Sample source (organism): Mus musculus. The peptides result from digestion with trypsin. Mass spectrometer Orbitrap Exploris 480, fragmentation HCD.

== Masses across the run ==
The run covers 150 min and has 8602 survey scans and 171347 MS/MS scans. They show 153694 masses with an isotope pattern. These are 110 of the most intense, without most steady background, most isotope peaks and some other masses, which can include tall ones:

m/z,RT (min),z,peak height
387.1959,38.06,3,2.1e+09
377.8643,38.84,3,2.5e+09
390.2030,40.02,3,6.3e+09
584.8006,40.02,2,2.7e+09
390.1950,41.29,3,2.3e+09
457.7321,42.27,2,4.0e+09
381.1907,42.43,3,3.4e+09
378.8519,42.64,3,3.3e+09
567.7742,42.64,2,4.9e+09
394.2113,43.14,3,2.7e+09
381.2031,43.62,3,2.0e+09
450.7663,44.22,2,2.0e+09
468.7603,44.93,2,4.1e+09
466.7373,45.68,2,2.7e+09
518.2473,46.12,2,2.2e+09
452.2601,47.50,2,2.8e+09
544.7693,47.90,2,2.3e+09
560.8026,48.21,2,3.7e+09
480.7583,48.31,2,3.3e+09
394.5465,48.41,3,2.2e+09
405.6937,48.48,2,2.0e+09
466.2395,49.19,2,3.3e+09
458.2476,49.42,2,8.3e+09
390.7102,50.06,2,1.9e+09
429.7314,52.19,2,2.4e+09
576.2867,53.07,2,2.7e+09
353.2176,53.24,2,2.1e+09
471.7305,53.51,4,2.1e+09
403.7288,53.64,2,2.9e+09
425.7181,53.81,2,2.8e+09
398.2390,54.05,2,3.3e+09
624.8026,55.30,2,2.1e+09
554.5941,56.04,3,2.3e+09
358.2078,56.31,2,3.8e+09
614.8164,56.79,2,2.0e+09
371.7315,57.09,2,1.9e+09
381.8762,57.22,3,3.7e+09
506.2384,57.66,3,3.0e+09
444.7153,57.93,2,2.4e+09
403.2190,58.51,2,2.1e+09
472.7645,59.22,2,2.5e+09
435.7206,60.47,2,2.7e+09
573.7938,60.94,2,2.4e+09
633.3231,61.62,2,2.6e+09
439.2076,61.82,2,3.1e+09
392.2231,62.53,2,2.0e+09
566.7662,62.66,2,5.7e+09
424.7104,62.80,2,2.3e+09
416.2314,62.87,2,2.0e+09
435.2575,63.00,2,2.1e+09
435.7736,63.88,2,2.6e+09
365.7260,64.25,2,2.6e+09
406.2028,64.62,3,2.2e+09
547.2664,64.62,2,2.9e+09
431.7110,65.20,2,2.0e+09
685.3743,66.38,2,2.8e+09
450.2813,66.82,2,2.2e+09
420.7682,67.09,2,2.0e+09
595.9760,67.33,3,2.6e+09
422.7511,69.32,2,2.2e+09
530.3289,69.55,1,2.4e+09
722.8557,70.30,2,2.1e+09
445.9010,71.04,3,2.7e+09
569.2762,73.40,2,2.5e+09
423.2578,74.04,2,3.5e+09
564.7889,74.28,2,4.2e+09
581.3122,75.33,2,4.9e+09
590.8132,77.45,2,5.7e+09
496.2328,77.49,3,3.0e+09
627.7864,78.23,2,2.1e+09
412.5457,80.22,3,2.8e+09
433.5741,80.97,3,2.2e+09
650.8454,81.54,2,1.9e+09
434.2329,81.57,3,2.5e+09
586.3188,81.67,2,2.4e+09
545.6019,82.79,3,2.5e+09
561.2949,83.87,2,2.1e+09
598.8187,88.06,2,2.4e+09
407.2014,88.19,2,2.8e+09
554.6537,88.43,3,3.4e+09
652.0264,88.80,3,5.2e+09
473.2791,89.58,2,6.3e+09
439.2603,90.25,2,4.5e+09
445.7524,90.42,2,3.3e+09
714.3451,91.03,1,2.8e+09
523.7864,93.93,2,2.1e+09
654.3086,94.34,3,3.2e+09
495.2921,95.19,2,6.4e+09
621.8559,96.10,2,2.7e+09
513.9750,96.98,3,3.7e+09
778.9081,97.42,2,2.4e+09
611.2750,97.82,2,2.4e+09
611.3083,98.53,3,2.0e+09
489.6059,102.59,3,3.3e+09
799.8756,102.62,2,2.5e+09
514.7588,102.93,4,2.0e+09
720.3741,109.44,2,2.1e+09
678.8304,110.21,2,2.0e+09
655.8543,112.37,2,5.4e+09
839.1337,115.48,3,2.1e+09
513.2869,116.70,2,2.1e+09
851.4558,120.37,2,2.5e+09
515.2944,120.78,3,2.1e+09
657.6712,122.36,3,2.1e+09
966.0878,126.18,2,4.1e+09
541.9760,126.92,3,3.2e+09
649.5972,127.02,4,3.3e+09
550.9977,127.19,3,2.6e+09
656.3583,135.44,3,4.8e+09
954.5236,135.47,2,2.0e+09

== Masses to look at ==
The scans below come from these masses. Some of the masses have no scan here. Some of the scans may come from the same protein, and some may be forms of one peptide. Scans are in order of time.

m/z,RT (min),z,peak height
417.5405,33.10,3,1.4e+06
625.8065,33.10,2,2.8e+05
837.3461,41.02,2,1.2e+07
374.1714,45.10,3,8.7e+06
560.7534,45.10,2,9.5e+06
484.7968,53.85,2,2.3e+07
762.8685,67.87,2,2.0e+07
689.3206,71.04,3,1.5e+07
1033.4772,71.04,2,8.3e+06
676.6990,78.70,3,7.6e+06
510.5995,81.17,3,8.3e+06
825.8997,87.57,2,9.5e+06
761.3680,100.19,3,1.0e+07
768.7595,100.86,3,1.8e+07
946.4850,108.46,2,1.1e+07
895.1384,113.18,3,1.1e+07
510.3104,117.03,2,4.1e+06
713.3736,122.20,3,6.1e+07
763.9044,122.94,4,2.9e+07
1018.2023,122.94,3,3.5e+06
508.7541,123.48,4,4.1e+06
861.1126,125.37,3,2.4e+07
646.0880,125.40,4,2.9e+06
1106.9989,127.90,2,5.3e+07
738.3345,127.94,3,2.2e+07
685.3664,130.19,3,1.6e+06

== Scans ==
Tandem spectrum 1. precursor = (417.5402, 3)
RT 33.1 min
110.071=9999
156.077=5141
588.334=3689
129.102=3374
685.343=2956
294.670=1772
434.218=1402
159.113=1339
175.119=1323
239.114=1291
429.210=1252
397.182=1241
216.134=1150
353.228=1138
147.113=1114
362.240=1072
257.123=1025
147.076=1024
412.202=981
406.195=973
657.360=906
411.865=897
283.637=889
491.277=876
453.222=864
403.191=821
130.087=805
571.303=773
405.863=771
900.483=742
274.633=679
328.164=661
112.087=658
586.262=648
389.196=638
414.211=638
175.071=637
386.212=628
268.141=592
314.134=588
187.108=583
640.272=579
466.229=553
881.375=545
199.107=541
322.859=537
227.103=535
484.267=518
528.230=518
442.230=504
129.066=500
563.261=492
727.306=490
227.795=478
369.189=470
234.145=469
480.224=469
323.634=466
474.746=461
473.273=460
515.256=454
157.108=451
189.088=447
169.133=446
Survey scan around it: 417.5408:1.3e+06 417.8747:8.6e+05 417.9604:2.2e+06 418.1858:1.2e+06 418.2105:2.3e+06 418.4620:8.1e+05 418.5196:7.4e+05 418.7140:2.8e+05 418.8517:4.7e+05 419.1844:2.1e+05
Candidates, best first:
  RPVMSNHTATH (confidence 0.99)
Protein: Alanine--tRNA ligase, cytoplasmic (Aars1, Q8BGQ7)
Peak labels: 110.071 H immonium, 112.087 R-NH3 immonium, 129.066 y2^2+, 156.077 y1, 239.114 y2-H2O, 257.123 y2, 274.633 y5-H2O^2+, 283.637 y5^2+, 328.164 y3, 353.228 b3, 403.191 b7-NH3^2+, 411.865 prec-NH3^3+, 412.202 prec-NH3^3+ 13C, 429.210 y4, 453.222 b8-H2O^2+, 484.267 b4, 571.303 b5, 685.343 b6

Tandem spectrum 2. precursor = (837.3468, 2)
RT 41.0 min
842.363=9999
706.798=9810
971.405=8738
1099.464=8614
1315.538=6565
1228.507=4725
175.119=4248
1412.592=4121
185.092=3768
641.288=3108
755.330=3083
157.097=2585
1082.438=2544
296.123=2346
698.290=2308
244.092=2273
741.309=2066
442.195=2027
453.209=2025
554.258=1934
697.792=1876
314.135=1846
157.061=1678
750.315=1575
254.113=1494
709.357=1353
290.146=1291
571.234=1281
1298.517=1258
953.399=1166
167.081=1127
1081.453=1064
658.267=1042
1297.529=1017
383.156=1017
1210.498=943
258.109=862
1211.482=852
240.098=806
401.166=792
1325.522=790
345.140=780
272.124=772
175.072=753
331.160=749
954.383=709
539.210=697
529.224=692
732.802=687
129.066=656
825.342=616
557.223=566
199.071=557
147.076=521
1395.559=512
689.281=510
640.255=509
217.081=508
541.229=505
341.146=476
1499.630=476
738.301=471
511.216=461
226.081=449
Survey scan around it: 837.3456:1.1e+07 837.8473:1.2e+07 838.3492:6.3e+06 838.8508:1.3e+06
Candidates, best first:
  SSSPSEQESNSTYDR (confidence 0.99)
Protein: Discoidin domain-containing receptor 2 (Ddr2, Q62371)
Peak labels: 147.076 a2, 157.061 b2-H2O, 157.097 internal SP-CO, 167.081 internal SP-H2O, 175.072 b2, 175.119 y1, 185.092 internal SP, 199.071 internal SE-H2O, 217.081 internal SE, 240.098 internal EQ-H2O, 244.092 b3-H2O, 254.113 internal SSP-H2O, 258.109 internal EQ, 272.124 internal SSP, 290.146 y2, 296.123 internal PSE-H2O, 314.135 internal PSE, 341.146 b4-H2O, 345.140 internal SEQ, 401.166 internal SPSE, 442.195 internal PSEQ, 453.209 y3, 541.229 y9-H2O^2+, 554.258 y4, 557.223 b6-H2O, 571.234 internal PSEQE, 641.288 y5, 658.267 y11^2+, 697.792 y12-H2O^2+, 698.290 y12-NH3^2+, 706.798 y12^2+, 738.301 y6-NH3, 741.309 y13-H2O^2+, 750.315 y13^2+, 755.330 y6, 825.342 y7-NH3, 842.363 y7, 953.399 y8-H2O, 954.383 y8-NH3, 971.405 y8, 1081.453 y9-H2O, 1082.438 y9-NH3, 1099.464 y9, 1210.498 y10-H2O, 1211.482 y10-NH3, 1228.507 y10, 1297.529 y11-H2O, 1298.517 y11-NH3, 1315.538 y11, 1395.559 y12-NH3, 1412.592 y12, 1499.630 y13

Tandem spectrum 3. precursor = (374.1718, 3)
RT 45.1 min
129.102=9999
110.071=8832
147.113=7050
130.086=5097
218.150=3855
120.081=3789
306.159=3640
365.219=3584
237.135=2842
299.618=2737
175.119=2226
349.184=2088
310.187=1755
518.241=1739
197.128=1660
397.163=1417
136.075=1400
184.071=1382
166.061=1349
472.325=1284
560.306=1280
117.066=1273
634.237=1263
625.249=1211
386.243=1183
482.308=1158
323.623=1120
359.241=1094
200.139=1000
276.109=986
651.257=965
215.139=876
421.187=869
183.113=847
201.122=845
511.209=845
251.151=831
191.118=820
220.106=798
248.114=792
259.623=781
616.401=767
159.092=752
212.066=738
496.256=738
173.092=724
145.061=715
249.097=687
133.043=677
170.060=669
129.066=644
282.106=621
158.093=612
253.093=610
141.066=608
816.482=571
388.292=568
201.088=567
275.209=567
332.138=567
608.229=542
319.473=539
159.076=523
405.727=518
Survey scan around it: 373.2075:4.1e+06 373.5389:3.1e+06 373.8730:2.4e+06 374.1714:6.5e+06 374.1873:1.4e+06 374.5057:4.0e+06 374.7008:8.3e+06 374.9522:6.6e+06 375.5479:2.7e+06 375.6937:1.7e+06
Candidates, best first:
  VHC[Carbamidomethyl]NNMFAK (confidence 0.99)
Protein: Discoidin domain-containing receptor 2 (Ddr2, Q62371)
Peak labels: 110.071 H immonium, 120.081 F immonium, 129.102 y1-H2O, 130.086 y1-NH3, 133.043 C(cam) immonium, 147.113 y1, 183.113 y3^2+, 200.139 y2-H2O, 201.122 y2-NH3, 218.150 y2, 237.135 b2, 365.219 y3, 397.163 b3, 496.256 y4, 511.209 b4, 608.229 b5-NH3, 625.249 b5

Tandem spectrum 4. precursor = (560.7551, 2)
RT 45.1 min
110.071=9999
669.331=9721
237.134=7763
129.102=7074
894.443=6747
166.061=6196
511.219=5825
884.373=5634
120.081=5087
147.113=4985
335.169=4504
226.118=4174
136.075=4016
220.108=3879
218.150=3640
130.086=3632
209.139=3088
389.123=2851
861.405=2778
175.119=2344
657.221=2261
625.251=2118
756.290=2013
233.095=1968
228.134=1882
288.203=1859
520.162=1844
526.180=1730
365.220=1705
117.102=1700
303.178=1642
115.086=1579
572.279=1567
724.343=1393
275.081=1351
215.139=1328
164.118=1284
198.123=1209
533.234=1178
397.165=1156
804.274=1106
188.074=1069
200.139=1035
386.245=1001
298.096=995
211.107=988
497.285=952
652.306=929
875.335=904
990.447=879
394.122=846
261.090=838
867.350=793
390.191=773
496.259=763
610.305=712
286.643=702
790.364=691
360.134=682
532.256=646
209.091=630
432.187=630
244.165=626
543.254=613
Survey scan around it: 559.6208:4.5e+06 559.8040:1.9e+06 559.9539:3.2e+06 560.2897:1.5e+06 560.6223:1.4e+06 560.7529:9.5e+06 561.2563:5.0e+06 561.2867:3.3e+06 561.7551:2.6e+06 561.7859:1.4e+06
The same neutral mass as scan 3, in a different charge state and at about the same time. The peaks in common include scan 3's b2, b3, b5, y1, y2, y3 and y4.
Candidates, best first:
  VHC[Carbamidomethyl]NNMFAK (confidence 0.99)
Protein: Discoidin domain-containing receptor 2 (Ddr2, Q62371)
Peak labels: 110.071 H immonium, 120.081 F immonium, 129.102 y1-H2O, 130.086 y1-NH3, 147.113 y1, 200.139 y2-H2O, 209.139 a2, 218.150 y2, 237.134 b2, 360.134 internal NNM, 365.220 y3, 389.123 internal C[Carbamidomethyl]NN, 397.165 b3, 496.259 y4, 511.219 y8^2+, 520.162 internal C[Carbamidomethyl]NNM, 526.180 internal HC[Carbamidomethyl]NN, 610.305 y5, 625.251 b5, 724.343 y6, 756.290 b6, 867.350 y7-NH3, 884.373 y7

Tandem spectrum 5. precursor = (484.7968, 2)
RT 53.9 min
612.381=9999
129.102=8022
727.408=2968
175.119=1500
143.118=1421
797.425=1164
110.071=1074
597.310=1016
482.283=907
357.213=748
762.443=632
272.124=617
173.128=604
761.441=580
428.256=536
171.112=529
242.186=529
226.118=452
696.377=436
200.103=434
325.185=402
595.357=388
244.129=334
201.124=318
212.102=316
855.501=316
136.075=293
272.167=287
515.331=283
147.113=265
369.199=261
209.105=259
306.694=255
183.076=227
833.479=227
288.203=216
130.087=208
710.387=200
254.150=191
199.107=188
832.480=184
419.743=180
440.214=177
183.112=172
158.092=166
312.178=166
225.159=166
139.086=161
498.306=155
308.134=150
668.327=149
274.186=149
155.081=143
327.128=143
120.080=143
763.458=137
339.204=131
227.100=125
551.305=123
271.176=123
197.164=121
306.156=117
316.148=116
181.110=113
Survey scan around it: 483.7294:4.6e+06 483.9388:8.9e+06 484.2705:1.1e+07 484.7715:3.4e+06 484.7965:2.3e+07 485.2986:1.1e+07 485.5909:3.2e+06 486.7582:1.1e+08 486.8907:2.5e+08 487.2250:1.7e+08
Candidates, best first:
  LKDPNIIR (confidence 0.99)
Protein: Discoidin domain-containing receptor 2 (Ddr2, Q62371) (or a close relative)
Peak labels: 158.092 y1-NH3, 175.119 y1, 212.102 internal PN, 225.159 b2-NH3, 242.186 b2, 244.129 internal KD, 271.176 y2-NH3, 288.203 y2, 306.694 y5^2+, 325.185 internal PNI, 327.128 internal DPN, 339.204 b3-H2O, 357.213 b3, 419.743 y7-NH3^2+, 428.256 y7^2+, 440.214 internal DPNI, 498.306 y4-NH3, 515.331 y4, 595.357 y5-NH3, 612.381 y5, 710.387 y6-NH3, 727.408 y6, 855.501 y7
Looks chimeric with: AVTVDLGHR [z=2] - 171.112 b2, 312.178 y2, 369.199 y3, 482.283 y4, 597.310 y5, 696.377 y6, 797.425 y7

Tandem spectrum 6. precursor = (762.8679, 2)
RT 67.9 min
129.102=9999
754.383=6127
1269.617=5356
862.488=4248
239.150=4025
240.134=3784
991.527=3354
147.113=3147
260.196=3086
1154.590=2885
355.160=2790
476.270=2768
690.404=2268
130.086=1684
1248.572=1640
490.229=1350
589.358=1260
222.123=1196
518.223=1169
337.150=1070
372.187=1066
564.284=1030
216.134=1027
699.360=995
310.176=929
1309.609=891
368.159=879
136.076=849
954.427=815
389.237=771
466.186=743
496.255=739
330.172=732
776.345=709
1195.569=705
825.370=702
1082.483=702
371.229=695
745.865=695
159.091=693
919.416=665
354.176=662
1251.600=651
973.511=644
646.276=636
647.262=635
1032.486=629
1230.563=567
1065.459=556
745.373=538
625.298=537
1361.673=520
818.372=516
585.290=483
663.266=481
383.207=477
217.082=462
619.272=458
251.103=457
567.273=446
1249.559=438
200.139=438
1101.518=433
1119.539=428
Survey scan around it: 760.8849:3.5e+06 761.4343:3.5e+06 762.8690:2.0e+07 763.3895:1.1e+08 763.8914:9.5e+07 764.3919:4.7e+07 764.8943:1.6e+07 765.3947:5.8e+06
Candidates, best first:
  KSENTESIC[Carbamidomethyl]SLEK (confidence 0.65)
  something unlisted (confidence 0.35)
Protein: UPF3 regulator of nonsense transcripts homolog B (yeast) (Upf3b, Q3ULL6), if the peptide is right
Peak labels: 129.102 y1-H2O, 130.086 y1-NH3, 147.113 y1, 216.134 b2, 371.229 y3-H2O, 389.237 y3, 476.270 y4, 619.272 y5-NH3, 625.298 b11^2+, 776.345 b7, 1249.559 b11, 1309.609 y11
Looks chimeric with: QKDYETATLSEIK [z=2] - 260.196 y2, 372.187 b3, 589.358 y5, 690.404 y6, 862.488 y8, 991.527 y9, 1154.590 y10, 1269.617 y11

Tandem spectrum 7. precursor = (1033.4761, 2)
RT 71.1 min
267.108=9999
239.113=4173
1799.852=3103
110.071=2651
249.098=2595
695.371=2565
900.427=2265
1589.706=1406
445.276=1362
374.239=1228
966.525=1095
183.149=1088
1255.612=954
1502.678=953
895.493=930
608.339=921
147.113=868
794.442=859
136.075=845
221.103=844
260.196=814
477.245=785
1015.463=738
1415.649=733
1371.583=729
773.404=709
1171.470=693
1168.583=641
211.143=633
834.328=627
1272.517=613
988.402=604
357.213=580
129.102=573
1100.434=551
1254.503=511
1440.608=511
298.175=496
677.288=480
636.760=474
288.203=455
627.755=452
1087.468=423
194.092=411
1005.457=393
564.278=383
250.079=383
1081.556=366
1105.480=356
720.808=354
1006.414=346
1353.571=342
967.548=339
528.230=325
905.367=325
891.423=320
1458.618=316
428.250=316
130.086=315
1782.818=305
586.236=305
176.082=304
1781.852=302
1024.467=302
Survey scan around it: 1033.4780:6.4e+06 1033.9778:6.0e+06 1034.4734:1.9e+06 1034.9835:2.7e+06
Candidates, best first:
  HEPLSSC[Carbamidomethyl]SSDATVSYANLK (confidence 0.99)
Protein: Discoidin domain-containing receptor 2 (Ddr2, Q62371)
Peak labels: 110.071 H immonium, 129.102 y1-H2O, 130.086 y1-NH3, 136.075 Y immonium, 147.113 y1, 183.149 internal PL-CO, 211.143 internal PL, 239.113 a2, 249.098 b2-H2O, 260.196 y2, 267.108 b2, 298.175 internal PLS, 357.213 y3-NH3, 374.239 y3, 428.250 y4-NH3, 445.276 y4, 477.245 b4, 564.278 b5, 586.236 b11^2+, 608.339 y5, 627.755 b12-H2O^2+, 636.760 b12^2+, 677.288 b13-H2O^2+, 695.371 y6, 720.808 b14-H2O^2+, 794.442 y7, 891.423 y17-H2O^2+, 895.493 y8, 900.427 y17^2+, 966.525 y9, 1024.467 prec-H2O^2+, 1081.556 y10, 1100.434 b10, 1168.583 y11, 1171.470 b11, 1254.503 b12-H2O, 1255.612 y12, 1272.517 b12, 1353.571 b13-H2O, 1371.583 b13, 1415.649 y13, 1440.608 b14-H2O, 1458.618 b14, 1502.678 y14, 1589.706 y15, 1781.852 y17-H2O, 1782.818 y17-NH3, 1799.852 y17

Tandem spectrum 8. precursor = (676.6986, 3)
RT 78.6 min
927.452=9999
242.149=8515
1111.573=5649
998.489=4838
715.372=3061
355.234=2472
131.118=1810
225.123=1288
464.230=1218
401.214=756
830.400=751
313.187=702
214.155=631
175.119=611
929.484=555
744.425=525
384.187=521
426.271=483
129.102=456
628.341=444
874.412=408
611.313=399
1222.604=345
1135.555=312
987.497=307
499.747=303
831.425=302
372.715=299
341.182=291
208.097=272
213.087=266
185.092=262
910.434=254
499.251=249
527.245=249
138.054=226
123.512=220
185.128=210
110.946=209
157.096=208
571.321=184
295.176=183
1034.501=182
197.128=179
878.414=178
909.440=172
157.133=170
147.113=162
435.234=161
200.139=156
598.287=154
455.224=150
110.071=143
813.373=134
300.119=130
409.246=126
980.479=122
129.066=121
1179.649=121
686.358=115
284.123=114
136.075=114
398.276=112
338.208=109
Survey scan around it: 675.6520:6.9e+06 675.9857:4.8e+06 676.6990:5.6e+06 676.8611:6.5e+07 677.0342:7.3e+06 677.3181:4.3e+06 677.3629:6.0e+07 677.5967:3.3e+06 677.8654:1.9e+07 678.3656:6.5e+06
Candidates, best first:
  LGKETSEELLPSPTATQVK (confidence 0.90)
Protein: NADH dehydrogenase [ubiquinone] 1 alpha subcomplex assembly factor 2 (Ndufaf2, Q59J78)
Peak labels: 129.102 y1-H2O, 147.113 y1, 372.715 y7^2+, 744.425 y7, 874.412 b8, 929.484 y17^2+, 987.497 b9
Looks chimeric with: IQIAPDSGGLPER [z=2] - 175.119 y1, 242.149 b2, 355.234 b3, 401.214 y3, 426.271 b4, 571.321 y5, 628.341 y6, 715.372 y7, 830.400 y8, 927.452 y9, 998.489 y10, 1111.573 y11

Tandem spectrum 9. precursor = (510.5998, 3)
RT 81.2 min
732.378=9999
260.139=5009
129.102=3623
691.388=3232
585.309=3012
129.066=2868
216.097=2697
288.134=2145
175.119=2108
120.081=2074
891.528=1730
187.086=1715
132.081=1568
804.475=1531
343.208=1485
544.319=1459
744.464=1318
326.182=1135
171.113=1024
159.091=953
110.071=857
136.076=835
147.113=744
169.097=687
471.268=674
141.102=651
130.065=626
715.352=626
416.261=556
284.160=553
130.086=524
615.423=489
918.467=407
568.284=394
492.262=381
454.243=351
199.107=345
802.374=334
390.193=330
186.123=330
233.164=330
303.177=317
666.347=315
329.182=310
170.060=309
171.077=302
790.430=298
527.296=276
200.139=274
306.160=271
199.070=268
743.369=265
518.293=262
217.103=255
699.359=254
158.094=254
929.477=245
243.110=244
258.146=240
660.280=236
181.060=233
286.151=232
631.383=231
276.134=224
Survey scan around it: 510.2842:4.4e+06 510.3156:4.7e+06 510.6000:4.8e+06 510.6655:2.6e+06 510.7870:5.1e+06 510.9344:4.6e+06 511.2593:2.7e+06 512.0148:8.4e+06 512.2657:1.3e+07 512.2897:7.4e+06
Candidates, best first:
  TPPTMEEILKNEK (confidence 0.90)
Protein: NADH dehydrogenase [ubiquinone] 1 alpha subcomplex assembly factor 2 (Ndufaf2, Q59J78)
Peak labels: 129.102 y1-H2O, 130.086 y1-NH3, 147.113 y1, 171.113 a2, 187.086 y3-NH3^2+, 199.107 b2, 258.146 y2-H2O, 390.193 y3, 518.293 y4, 631.383 y5, 666.347 y11^2+, 744.464 y6
Looks chimeric with: TNIFQIQR [z=2] - 175.119 y1, 216.097 b2, 303.177 y2, 329.182 b3, 416.261 y3, 544.319 y4, 691.388 y5, 804.475 y6

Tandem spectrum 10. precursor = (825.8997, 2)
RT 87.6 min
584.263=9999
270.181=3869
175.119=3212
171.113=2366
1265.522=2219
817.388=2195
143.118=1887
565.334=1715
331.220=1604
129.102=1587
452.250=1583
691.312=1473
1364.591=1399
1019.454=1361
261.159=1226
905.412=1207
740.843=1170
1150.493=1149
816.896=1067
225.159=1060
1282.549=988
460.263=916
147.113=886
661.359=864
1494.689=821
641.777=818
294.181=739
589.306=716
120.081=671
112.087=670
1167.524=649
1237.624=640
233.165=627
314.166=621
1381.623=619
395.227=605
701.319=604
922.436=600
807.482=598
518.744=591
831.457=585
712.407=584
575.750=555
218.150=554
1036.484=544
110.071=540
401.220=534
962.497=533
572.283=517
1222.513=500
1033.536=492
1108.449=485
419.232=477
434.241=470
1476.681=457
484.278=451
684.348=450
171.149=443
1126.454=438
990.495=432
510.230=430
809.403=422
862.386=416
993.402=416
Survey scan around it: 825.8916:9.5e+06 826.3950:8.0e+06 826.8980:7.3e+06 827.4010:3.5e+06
Candidates, best first:
  GLVVDMNGFEEERR (confidence 0.99)
Protein: Alanine--tRNA ligase, cytoplasmic (Aars1, Q8BGQ7)
Peak labels: 112.087 R-NH3 immonium, 120.081 F immonium, 143.118 a2, 171.113 b2, 175.119 y1, 270.181 b3, 331.220 y2, 460.263 y3, 484.278 b5, 510.230 y8-NH3^2+, 518.744 y8^2+, 572.283 y4-NH3, 575.750 y9-NH3^2+, 584.263 y9^2+, 589.306 y4, 641.777 y10^2+, 691.312 y11^2+, 701.319 y5-NH3, 740.843 y12^2+, 816.896 prec-H2O^2+, 817.388 prec-NH3^2+, 905.412 y7-NH3, 922.436 y7, 1019.454 y8-NH3, 1036.484 y8, 1150.493 y9-NH3, 1167.524 y9, 1265.522 y10-NH3, 1282.549 y10, 1364.591 y11-NH3, 1381.623 y11, 1476.681 b13

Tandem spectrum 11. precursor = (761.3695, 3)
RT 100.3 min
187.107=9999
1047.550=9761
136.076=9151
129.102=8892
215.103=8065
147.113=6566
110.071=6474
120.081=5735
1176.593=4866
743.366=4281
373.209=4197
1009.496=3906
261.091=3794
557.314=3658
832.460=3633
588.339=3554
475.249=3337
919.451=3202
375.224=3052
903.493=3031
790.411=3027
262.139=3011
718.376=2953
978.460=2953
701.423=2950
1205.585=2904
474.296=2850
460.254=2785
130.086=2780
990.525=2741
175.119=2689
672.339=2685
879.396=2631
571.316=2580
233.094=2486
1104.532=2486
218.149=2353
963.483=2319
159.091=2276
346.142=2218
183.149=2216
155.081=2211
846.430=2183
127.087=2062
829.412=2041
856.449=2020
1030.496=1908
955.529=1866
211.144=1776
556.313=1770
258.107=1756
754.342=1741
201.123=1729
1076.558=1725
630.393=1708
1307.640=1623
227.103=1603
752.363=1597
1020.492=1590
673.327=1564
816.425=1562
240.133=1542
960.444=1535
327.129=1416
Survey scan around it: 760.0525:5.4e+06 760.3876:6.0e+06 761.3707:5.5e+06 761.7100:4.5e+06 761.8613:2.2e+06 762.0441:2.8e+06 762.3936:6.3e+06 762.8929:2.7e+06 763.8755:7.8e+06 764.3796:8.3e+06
Candidates, best first:
  EKMFVDEVVTGQEC[Carbamidomethyl]GVVLDK (confidence 0.99)
Protein: Alanine--tRNA ligase, cytoplasmic (Aars1, Q8BGQ7)
Peak labels: 120.081 F immonium, 129.102 y1-H2O, 130.086 y1-NH3, 147.113 y1, 240.133 b2-H2O, 262.139 y2, 375.224 y3, 474.296 y4, 673.327 b12-H2O^2+, 790.411 y7, 879.396 b7, 919.451 y8, 960.444 b8-H2O, 978.460 b8, 1030.496 y9-NH3, 1104.532 y10, 1205.585 y11

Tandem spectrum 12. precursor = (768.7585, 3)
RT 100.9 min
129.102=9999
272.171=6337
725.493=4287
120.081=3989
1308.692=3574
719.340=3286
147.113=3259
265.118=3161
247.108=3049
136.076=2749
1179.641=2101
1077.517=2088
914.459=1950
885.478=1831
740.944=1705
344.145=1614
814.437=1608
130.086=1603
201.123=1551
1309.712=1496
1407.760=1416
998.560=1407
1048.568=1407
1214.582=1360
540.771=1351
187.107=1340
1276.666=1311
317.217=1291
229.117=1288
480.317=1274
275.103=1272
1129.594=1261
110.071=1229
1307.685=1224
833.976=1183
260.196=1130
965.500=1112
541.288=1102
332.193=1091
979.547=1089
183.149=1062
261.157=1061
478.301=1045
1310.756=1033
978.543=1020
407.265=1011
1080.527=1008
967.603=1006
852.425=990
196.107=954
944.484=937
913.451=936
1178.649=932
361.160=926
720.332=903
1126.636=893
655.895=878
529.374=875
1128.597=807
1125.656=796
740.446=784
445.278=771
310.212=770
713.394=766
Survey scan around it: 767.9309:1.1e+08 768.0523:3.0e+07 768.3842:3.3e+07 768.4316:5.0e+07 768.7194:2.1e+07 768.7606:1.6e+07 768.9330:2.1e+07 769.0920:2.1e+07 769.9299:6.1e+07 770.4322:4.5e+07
Candidates, best first:
  FKDKDFALDVSANQPVLVAVK (confidence 0.90)
Protein: Discoidin domain-containing receptor 2 (Ddr2, Q62371)
Peak labels: 120.081 F immonium, 129.102 y1-H2O, 130.086 y1-NH3, 147.113 y1, 317.217 y3, 529.374 y5, 540.771 b9^2+, 725.493 y7, 852.425 b7, 965.500 b8, 967.603 y9, 1080.527 b9, 1125.656 y11

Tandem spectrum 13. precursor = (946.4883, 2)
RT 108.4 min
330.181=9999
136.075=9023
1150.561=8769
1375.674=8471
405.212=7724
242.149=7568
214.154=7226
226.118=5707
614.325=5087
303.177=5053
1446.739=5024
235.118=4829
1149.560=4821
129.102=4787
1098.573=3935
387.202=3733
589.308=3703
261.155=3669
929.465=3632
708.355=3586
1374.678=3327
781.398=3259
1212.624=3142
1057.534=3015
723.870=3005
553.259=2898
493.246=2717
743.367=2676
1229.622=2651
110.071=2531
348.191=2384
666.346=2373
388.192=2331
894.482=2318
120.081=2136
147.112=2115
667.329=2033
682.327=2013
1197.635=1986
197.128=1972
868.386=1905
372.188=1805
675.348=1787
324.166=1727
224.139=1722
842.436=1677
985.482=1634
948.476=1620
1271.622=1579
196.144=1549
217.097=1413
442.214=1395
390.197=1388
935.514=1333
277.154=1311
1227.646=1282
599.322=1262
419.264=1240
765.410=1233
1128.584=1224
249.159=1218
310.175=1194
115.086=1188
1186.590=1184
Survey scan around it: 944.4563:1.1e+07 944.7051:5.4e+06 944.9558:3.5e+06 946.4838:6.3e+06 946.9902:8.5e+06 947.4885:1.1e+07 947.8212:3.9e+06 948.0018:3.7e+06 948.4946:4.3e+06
Candidates, best first:
  QIYLPQPALC[Carbamidomethyl]PDSVYK (confidence 0.99)
Protein: Discoidin domain-containing receptor 2 (Ddr2, Q62371)
Peak labels: 129.102 y1-H2O, 136.075 Y immonium, 147.112 y1, 214.154 a2, 224.139 b2-H2O, 242.149 b2, 310.175 y2, 387.202 b3-H2O, 405.212 b3, 442.214 internal PALC[Carbamidomethyl], 708.355 y6, 868.386 y7, 1149.560 y10, 1374.678 y12

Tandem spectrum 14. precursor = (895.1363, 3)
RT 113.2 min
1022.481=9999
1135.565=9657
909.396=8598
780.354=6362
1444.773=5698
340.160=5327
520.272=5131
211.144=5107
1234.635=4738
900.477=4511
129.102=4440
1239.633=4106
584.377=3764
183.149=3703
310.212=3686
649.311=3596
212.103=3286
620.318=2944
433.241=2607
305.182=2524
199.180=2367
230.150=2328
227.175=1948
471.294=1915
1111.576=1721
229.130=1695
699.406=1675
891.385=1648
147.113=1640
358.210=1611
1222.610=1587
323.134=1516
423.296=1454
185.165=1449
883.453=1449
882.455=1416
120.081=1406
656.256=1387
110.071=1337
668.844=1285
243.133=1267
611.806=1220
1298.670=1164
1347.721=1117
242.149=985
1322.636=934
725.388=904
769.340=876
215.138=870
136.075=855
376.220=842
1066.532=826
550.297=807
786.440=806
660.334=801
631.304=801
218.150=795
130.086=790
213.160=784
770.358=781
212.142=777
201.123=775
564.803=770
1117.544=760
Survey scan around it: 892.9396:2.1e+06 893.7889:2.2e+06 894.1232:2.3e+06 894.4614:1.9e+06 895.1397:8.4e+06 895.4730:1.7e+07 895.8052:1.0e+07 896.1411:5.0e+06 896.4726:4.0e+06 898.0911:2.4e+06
Candidates, best first:
  TKQLIDSNPNQPLVILEMESGASAK (confidence 0.99)
Protein: Alanine--tRNA ligase, cytoplasmic (Aars1, Q8BGQ7)
Peak labels: 129.102 y1-H2O, 130.086 y1-NH3, 147.113 y1, 183.149 internal PL-CO, 185.165 internal LV-CO, 199.180 internal LI-CO, 201.123 y2-NH3, 211.144 internal PL, 212.103 internal NP, 212.142 b2-H2O, 213.160 internal LV, 215.138 internal LE-CO, 218.150 y2, 227.175 internal LI, 230.150 b2, 242.149 internal QL, 243.133 internal LE, 305.182 y3, 310.212 internal PLV, 340.160 internal PNQ, 358.210 b3, 376.220 y4, 423.296 internal PLVI, 433.241 y5, 471.294 b4, 520.272 y6, 550.297 internal PNQPL, 584.377 b5, 611.806 b11-NH3^2+, 620.318 b11^2+, 631.304 y7-H2O, 649.311 y7, 660.334 b12-NH3^2+, 668.844 b12^2+, 699.406 b6, 725.388 b13^2+, 780.354 y8, 786.440 b7, 883.453 b8-NH3, 891.385 y9-H2O, 900.477 b8, 909.396 y9, 1022.481 y10, 1111.576 b10, 1117.544 y11-H2O, 1135.565 y11, 1222.610 b11-NH3, 1234.635 y12, 1239.633 b11, 1347.721 y13, 1444.773 y14

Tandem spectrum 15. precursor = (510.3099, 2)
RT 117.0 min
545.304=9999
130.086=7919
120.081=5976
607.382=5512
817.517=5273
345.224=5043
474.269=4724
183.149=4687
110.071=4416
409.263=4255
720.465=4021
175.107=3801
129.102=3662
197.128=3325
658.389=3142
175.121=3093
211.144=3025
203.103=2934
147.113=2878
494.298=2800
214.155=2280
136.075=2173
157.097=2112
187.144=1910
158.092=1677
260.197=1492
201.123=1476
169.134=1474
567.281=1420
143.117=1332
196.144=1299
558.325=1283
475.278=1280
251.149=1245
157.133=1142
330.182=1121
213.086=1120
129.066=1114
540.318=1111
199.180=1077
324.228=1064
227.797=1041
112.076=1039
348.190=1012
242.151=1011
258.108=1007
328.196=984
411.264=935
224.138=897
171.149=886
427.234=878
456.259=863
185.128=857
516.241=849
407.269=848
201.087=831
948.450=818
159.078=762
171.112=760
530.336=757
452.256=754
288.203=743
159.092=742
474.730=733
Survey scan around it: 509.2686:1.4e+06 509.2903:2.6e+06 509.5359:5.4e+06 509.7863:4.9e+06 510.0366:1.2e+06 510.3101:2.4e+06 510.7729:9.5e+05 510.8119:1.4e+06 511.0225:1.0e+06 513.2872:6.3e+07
Candidates, best first:
  TTPLLSFLK (confidence 0.99)
Protein: UPF3 regulator of nonsense transcripts homolog B (yeast) (Upf3b, Q3ULL6)
Peak labels: 120.081 F immonium, 129.102 y1-H2O, 130.086 y1-NH3, 147.113 y1, 175.107 a2, 203.103 b2, 260.197 y2, 324.228 internal PLL, 330.182 internal LSF-H2O, 348.190 internal LSF, 407.269 y3, 409.263 y7^2+, 494.298 y4, 558.325 internal PLLSF, 607.382 y5, 720.465 y6, 817.517 y7

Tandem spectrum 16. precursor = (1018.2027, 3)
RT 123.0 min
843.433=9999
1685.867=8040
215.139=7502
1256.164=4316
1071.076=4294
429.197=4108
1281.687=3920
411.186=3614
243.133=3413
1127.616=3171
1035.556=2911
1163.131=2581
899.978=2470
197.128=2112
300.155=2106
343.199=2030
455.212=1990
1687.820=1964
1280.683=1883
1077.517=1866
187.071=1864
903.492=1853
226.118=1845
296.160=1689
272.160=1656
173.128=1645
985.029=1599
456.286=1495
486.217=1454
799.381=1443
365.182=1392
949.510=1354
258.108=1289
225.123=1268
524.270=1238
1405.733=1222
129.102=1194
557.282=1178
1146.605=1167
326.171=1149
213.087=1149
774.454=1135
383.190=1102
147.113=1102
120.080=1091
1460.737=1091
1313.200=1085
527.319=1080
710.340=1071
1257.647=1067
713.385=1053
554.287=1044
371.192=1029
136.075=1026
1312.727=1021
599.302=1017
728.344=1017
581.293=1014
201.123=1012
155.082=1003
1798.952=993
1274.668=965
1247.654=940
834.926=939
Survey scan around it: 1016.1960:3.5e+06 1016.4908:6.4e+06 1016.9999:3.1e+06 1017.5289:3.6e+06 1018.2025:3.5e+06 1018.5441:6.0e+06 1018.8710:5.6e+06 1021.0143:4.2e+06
Candidates, best first:
  EIADLGEALATAVIPQWQKDEQRETLK (confidence 0.99)
Protein: Alanine--tRNA ligase, cytoplasmic (Aars1, Q8BGQ7)
Peak labels: 129.102 y1-H2O, 147.113 y1, 187.071 internal AD, 215.139 a2, 225.123 b2-H2O, 226.118 internal PQ, 243.133 b2, 258.108 internal EQ, 272.160 internal TAV, 296.160 b3-H2O, 300.155 internal IAD, 343.199 internal ATAV, 371.192 internal LGEA, 411.186 b4-H2O, 429.197 b4, 524.270 b5-H2O, 581.293 b6-H2O, 599.302 b6, 710.340 b7-H2O, 728.344 b7, 774.454 y6, 799.381 b8, 834.926 y13-NH3^2+, 843.433 y13^2+, 899.978 y14^2+, 903.492 y7, 949.510 y15^2+, 985.029 y16^2+, 1035.556 y17^2+, 1071.076 y18^2+, 1127.616 y19^2+, 1146.605 y9, 1163.131 y20^2+, 1247.654 y22-NH3^2+, 1256.164 y22^2+, 1257.647 y10-NH3, 1274.668 y10, 1312.727 y23^2+, 1405.733 y25^2+, 1460.737 y11, 1685.867 y13, 1798.952 y14

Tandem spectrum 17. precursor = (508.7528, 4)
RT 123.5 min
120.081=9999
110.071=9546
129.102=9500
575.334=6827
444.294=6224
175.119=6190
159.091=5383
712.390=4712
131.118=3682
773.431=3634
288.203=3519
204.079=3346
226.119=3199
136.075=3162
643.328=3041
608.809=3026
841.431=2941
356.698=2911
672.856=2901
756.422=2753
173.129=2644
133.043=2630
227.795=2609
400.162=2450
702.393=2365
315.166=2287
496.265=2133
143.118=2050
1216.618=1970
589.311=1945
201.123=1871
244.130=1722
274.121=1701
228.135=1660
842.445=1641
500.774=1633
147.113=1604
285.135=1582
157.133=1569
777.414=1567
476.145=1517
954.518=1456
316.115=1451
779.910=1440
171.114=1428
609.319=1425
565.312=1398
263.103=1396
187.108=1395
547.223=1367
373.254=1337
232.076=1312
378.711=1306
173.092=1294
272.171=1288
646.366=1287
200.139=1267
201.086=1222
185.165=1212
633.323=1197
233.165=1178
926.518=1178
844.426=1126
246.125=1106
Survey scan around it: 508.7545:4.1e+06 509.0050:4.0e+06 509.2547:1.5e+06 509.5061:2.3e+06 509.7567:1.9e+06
Candidates, best first:
  LC[Carbamidomethyl]AEDVKDFLEHMAVVR (confidence 0.99)
Protein: DNA-directed RNA polymerase III subunit RPC5 (Polr3e, Q9CZT4)
Peak labels: 110.071 H immonium, 120.081 F immonium, 133.043 C(cam) immonium, 175.119 y1, 246.125 a2, 274.121 b2, 316.115 internal AED, 356.698 y6^2+, 373.254 y3, 444.294 y4, 476.145 internal C[Carbamidomethyl]AED, 575.334 y5, 608.809 y10^2+, 672.856 y11^2+, 712.390 y6, 779.910 y13^2+, 841.431 y7, 844.426 y14^2+, 954.518 y8, 1216.618 y10
Looks chimeric with: FHDFLGDSWGILFSHPR [z=4] - 272.171 y2, 285.135 b2, 400.162 b3, 496.265 y4, 643.328 y5, 926.518 y8

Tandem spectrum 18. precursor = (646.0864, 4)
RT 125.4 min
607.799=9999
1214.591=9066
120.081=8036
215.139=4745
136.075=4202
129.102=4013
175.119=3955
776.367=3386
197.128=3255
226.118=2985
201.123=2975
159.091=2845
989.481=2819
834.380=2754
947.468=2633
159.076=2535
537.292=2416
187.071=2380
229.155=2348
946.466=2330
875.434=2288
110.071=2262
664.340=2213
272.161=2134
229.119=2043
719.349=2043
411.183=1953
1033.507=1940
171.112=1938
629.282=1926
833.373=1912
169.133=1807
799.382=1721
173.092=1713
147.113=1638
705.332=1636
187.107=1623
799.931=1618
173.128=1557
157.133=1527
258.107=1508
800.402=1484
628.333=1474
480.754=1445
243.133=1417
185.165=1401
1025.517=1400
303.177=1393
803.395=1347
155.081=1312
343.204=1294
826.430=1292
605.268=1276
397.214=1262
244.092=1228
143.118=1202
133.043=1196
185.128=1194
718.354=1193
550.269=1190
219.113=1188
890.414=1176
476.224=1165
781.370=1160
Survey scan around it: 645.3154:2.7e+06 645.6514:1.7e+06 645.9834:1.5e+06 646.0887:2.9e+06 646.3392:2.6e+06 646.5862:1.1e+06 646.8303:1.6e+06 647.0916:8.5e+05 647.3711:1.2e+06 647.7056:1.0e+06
Relative to scan 16, the neutral mass is about 471.27 Da lighter. The peaks in common include that scan's b2 and b8. Moved by the same mass, divided by the ion's charge: that scan's y6 to 303.177 (y2 here), y10 to 803.395 (y6 here), y11 to 989.481 (y7 here), y13 to 1214.591 (y9 here), y13^2+ to 607.799 (y9^2+ here).
Candidates, best first:
  EIADLGEALATAVIPQWQKDEQR (confidence 0.90)
Protein: Alanine--tRNA ligase, cytoplasmic (Aars1, Q8BGQ7)
Peak labels: 159.091 W immonium, 175.119 y1, 215.139 a2, 243.133 b2, 258.107 internal GEA, 272.161 internal TAV, 303.177 y2, 411.183 b4-H2O, 550.269 y8-H2O^2+, 607.799 y9^2+, 664.340 y10^2+, 781.370 b8-H2O, 799.382 b8, 803.395 y6, 826.430 y14-H2O^2+, 989.481 y7, 1214.591 y9

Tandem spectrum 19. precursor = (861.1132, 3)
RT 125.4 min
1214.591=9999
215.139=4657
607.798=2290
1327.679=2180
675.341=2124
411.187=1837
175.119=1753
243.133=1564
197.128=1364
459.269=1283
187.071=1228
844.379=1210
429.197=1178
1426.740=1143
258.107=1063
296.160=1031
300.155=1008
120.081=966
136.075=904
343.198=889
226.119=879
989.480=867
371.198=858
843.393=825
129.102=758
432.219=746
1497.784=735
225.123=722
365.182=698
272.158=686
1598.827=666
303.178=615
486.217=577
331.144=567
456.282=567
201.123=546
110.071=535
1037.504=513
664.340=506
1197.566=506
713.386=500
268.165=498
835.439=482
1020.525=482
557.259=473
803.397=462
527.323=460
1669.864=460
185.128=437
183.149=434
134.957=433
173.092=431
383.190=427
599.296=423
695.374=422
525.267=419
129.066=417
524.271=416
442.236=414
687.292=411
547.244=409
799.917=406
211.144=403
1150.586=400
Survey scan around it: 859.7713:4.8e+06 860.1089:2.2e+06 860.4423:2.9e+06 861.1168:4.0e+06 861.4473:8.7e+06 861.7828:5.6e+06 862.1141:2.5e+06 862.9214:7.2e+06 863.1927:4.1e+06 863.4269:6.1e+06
Same neutral mass as scan 18, in a different charge state and at about the same time. Recurring here: scan 18's b2, y1, y2, y6, y7, y9, y9^2+ and y10^2+.
Candidates, best first:
  EIADLGEALATAVIPQWQKDEQR (confidence 0.99)
Protein: Alanine--tRNA ligase, cytoplasmic (Aars1, Q8BGQ7)
Peak labels: 173.092 internal AT, 175.119 y1, 183.149 internal IP-CO, 185.128 internal IA, 187.071 internal AD, 211.144 internal IP, 215.139 a2, 225.123 b2-H2O, 226.119 internal PQ, 243.133 b2, 258.107 internal EQ, 272.158 internal TAV, 296.160 b3-H2O, 300.155 internal IAD, 303.178 y2, 343.198 internal ATAV, 411.187 b4-H2O, 429.197 b4, 432.219 y3, 524.271 b5-H2O, 547.244 y4, 599.296 b6, 607.798 y9^2+, 664.340 y10^2+, 675.341 y5, 799.917 y13^2+, 803.397 y6, 835.439 y14^2+, 989.480 y7, 1020.525 y18^2+, 1197.566 y9-NH3, 1214.591 y9, 1327.679 y10, 1426.740 y11, 1497.784 y12, 1598.827 y13, 1669.864 y14

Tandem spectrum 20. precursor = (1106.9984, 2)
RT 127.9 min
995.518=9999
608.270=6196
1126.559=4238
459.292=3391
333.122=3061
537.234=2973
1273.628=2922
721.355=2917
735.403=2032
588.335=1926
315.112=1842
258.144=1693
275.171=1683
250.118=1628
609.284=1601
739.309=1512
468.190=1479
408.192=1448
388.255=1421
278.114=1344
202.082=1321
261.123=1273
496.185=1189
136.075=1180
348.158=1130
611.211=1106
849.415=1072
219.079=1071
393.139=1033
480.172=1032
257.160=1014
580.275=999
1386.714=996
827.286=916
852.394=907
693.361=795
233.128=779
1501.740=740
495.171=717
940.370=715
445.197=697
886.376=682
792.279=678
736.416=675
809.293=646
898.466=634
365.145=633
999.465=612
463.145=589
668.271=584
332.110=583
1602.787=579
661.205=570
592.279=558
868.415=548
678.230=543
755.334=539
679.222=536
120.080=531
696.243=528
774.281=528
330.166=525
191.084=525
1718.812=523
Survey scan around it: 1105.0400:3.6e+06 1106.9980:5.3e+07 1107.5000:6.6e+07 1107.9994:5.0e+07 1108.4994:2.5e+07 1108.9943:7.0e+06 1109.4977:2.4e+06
Candidates, best first:
  MSNYDTDLFMPYFEAIQK (confidence 0.99)
Protein: Alanine--tRNA ligase, cytoplasmic (Aars1, Q8BGQ7)
Peak labels: 120.080 F immonium, 136.075 Y immonium, 191.084 a2, 202.082 internal SN, 219.079 b2, 233.128 internal PY-CO, 250.118 internal NY-CO, 257.160 y2-H2O, 258.144 y2-NH3, 261.123 internal PY, 275.171 y2, 278.114 internal NY, 315.112 b3-H2O, 330.166 internal TDL, 332.110 internal DTD, 333.122 b3, 348.158 internal FEA, 365.145 internal SNY, 388.255 y3, 393.139 internal NYD, 408.192 internal PYF, 459.292 y4, 468.190 a4, 480.172 internal SNYD, 495.171 internal YDTD, 496.185 b4, 537.234 internal PYFE, 588.335 y5, 608.270 internal PYFEA, 611.211 b5, 721.355 internal PYFEAI, 735.403 y6, 827.286 b7, 898.466 y7, 940.370 b8, 995.518 y8, 1126.559 y9, 1273.628 y10, 1386.714 y11, 1501.740 y12, 1602.787 y13

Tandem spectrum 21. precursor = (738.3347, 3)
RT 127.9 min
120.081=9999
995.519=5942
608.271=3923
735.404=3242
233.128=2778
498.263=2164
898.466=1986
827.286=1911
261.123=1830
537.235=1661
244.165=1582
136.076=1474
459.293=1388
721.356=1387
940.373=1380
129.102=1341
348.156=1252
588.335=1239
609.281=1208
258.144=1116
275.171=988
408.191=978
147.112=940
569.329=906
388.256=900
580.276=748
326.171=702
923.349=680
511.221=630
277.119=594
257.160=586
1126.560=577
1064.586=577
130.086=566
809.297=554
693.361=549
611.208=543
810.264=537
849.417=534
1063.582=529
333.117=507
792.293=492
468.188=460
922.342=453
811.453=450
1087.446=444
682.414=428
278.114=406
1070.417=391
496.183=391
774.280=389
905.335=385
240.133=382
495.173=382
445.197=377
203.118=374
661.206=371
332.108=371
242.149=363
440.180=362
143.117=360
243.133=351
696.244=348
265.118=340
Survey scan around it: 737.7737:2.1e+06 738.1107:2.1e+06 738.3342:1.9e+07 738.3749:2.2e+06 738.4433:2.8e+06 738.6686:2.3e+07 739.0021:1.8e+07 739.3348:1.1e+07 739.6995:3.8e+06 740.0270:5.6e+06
Same neutral mass as scan 20, in a different charge state and at about the same time. The peaks in common include that scan's y2, y3, y4, y5, y6, y7, y8 and y9.
Candidates, best first:
  MSNYDTDLFMPYFEAIQK (confidence 0.99)
Protein: Alanine--tRNA ligase, cytoplasmic (Aars1, Q8BGQ7)
Peak labels: 120.081 F immonium, 129.102 y1-H2O, 130.086 y1-NH3, 136.076 Y immonium, 147.112 y1, 233.128 internal PY-CO, 242.149 internal IQ, 257.160 y2-H2O, 258.144 y2-NH3, 261.123 internal PY, 275.171 y2, 277.119 internal FE, 278.114 internal NY, 332.108 internal DTD, 348.156 internal FEA, 388.256 y3, 408.191 internal PYF, 440.180 internal YFE, 459.293 y4, 468.188 a4, 495.173 internal YDTD, 496.183 b4, 498.263 y8^2+, 511.221 internal YFEA, 537.235 internal PYFE, 588.335 y5, 608.271 internal PYFEA, 611.208 b5, 721.356 internal PYFEAI, 735.404 y6, 810.264 b7-NH3, 827.286 b7, 898.466 y7, 923.349 b8-NH3, 940.373 b8, 995.519 y8, 1070.417 b9-NH3, 1087.446 b9, 1126.560 y9

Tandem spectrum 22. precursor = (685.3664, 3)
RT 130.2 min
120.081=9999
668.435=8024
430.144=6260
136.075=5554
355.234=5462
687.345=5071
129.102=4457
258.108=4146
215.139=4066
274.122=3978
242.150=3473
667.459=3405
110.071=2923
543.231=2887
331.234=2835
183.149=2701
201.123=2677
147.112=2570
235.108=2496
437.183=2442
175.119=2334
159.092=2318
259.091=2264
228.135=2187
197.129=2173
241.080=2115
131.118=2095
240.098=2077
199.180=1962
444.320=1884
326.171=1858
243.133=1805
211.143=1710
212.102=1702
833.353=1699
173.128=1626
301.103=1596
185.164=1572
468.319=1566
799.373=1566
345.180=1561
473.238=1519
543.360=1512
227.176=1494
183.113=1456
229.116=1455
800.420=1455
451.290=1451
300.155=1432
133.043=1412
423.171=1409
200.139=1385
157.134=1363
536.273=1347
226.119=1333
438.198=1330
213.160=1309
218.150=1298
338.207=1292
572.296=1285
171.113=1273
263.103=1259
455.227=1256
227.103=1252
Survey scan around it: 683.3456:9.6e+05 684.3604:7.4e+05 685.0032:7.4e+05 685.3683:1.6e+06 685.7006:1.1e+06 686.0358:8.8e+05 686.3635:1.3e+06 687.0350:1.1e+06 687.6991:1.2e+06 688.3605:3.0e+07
Candidates, best first:
  EIADLGEALATAVIPQWQ[Deamidated]K (confidence 0.25)
  EIADLGEALATAVIPQ[Deamidated]WQK (confidence 0.10)
  something unlisted (confidence 0.65)
Localization is not certain.
Protein: Alanine--tRNA ligase, cytoplasmic (Aars1, Q8BGQ7), if the peptide is right
Peak labels for the leading candidate: 129.102 y1-H2O, 147.112 y1, 159.092 W immonium, 215.139 a2, 243.133 b2, 687.345 y5, 799.373 b8, 800.420 y6

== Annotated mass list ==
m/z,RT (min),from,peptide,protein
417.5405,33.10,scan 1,RPVMSNHTATH,Aars1
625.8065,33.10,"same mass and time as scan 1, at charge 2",RPVMSNHTATH,Aars1
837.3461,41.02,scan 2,SSSPSEQESNSTYDR,Ddr2
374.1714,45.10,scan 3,VHC[Carbamidomethyl]NNMFAK,Ddr2
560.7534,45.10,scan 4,VHC[Carbamidomethyl]NNMFAK,Ddr2
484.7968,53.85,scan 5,LKDPNIIR,Ddr2 (or a close relative)
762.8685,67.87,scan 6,KSENTESIC[Carbamidomethyl]SLEK (uncertain),"Upf3b, if the peptide is right"
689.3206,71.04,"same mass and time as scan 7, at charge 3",HEPLSSC[Carbamidomethyl]SSDATVSYANLK,Ddr2
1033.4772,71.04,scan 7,HEPLSSC[Carbamidomethyl]SSDATVSYANLK,Ddr2
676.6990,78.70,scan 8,LGKETSEELLPSPTATQVK,Ndufaf2
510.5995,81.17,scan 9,TPPTMEEILKNEK,Ndufaf2
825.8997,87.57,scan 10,GLVVDMNGFEEERR,Aars1
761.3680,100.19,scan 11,EKMFVDEVVTGQEC[Carbamidomethyl]GVVLDK,Aars1
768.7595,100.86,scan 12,FKDKDFALDVSANQPVLVAVK,Ddr2
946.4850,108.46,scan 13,QIYLPQPALC[Carbamidomethyl]PDSVYK,Ddr2
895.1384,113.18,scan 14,TKQLIDSNPNQPLVILEMESGASAK,Aars1
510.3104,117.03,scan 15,TTPLLSFLK,Upf3b
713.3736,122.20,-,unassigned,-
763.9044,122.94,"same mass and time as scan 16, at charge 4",EIADLGEALATAVIPQWQKDEQRETLK,Aars1
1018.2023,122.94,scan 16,EIADLGEALATAVIPQWQKDEQRETLK,Aars1
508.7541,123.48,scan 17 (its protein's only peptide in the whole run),LC[Carbamidomethyl]AEDVKDFLEHMAVVR,Polr3e (rests on one peptide)
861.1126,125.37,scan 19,EIADLGEALATAVIPQWQKDEQR,Aars1
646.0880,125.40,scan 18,EIADLGEALATAVIPQWQKDEQR,Aars1
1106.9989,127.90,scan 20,MSNYDTDLFMPYFEAIQK,Aars1
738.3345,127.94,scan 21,MSNYDTDLFMPYFEAIQK,Aars1
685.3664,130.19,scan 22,EIADLGEALATAVIPQWQ[Deamidated]K (only a guess),"Aars1, if the peptide is right"

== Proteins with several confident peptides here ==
- Scans 1, 10, 11, 14, 16, 18, 19, 20 and 21: 7 peptides of Alanine--tRNA ligase, cytoplasmic (Aars1, Q8BGQ7). These scans cover residues 255-272, 433-446, 512-531, 599-609, 794-820 and 845-869 of its 968 residues. Scan 22 may belong here too.
- Scans 2, 3, 4, 5, 7, 12 and 13: 6 peptides of Discoidin domain-containing receptor 2 (Ddr2, Q62371). These scans cover residues 286-294, 459-473, 588-608, 632-639, 669-687 and 810-825 of its 854 residues. 1 of the peptides could also come from a close relative.
- Scans 8 and 9: 2 peptides of NADH dehydrogenase [ubiquinone] 1 alpha subcomplex assembly factor 2 (Ndufaf2, Q59J78). These scans cover residues 81-93 and 111-129 of its 168 residues.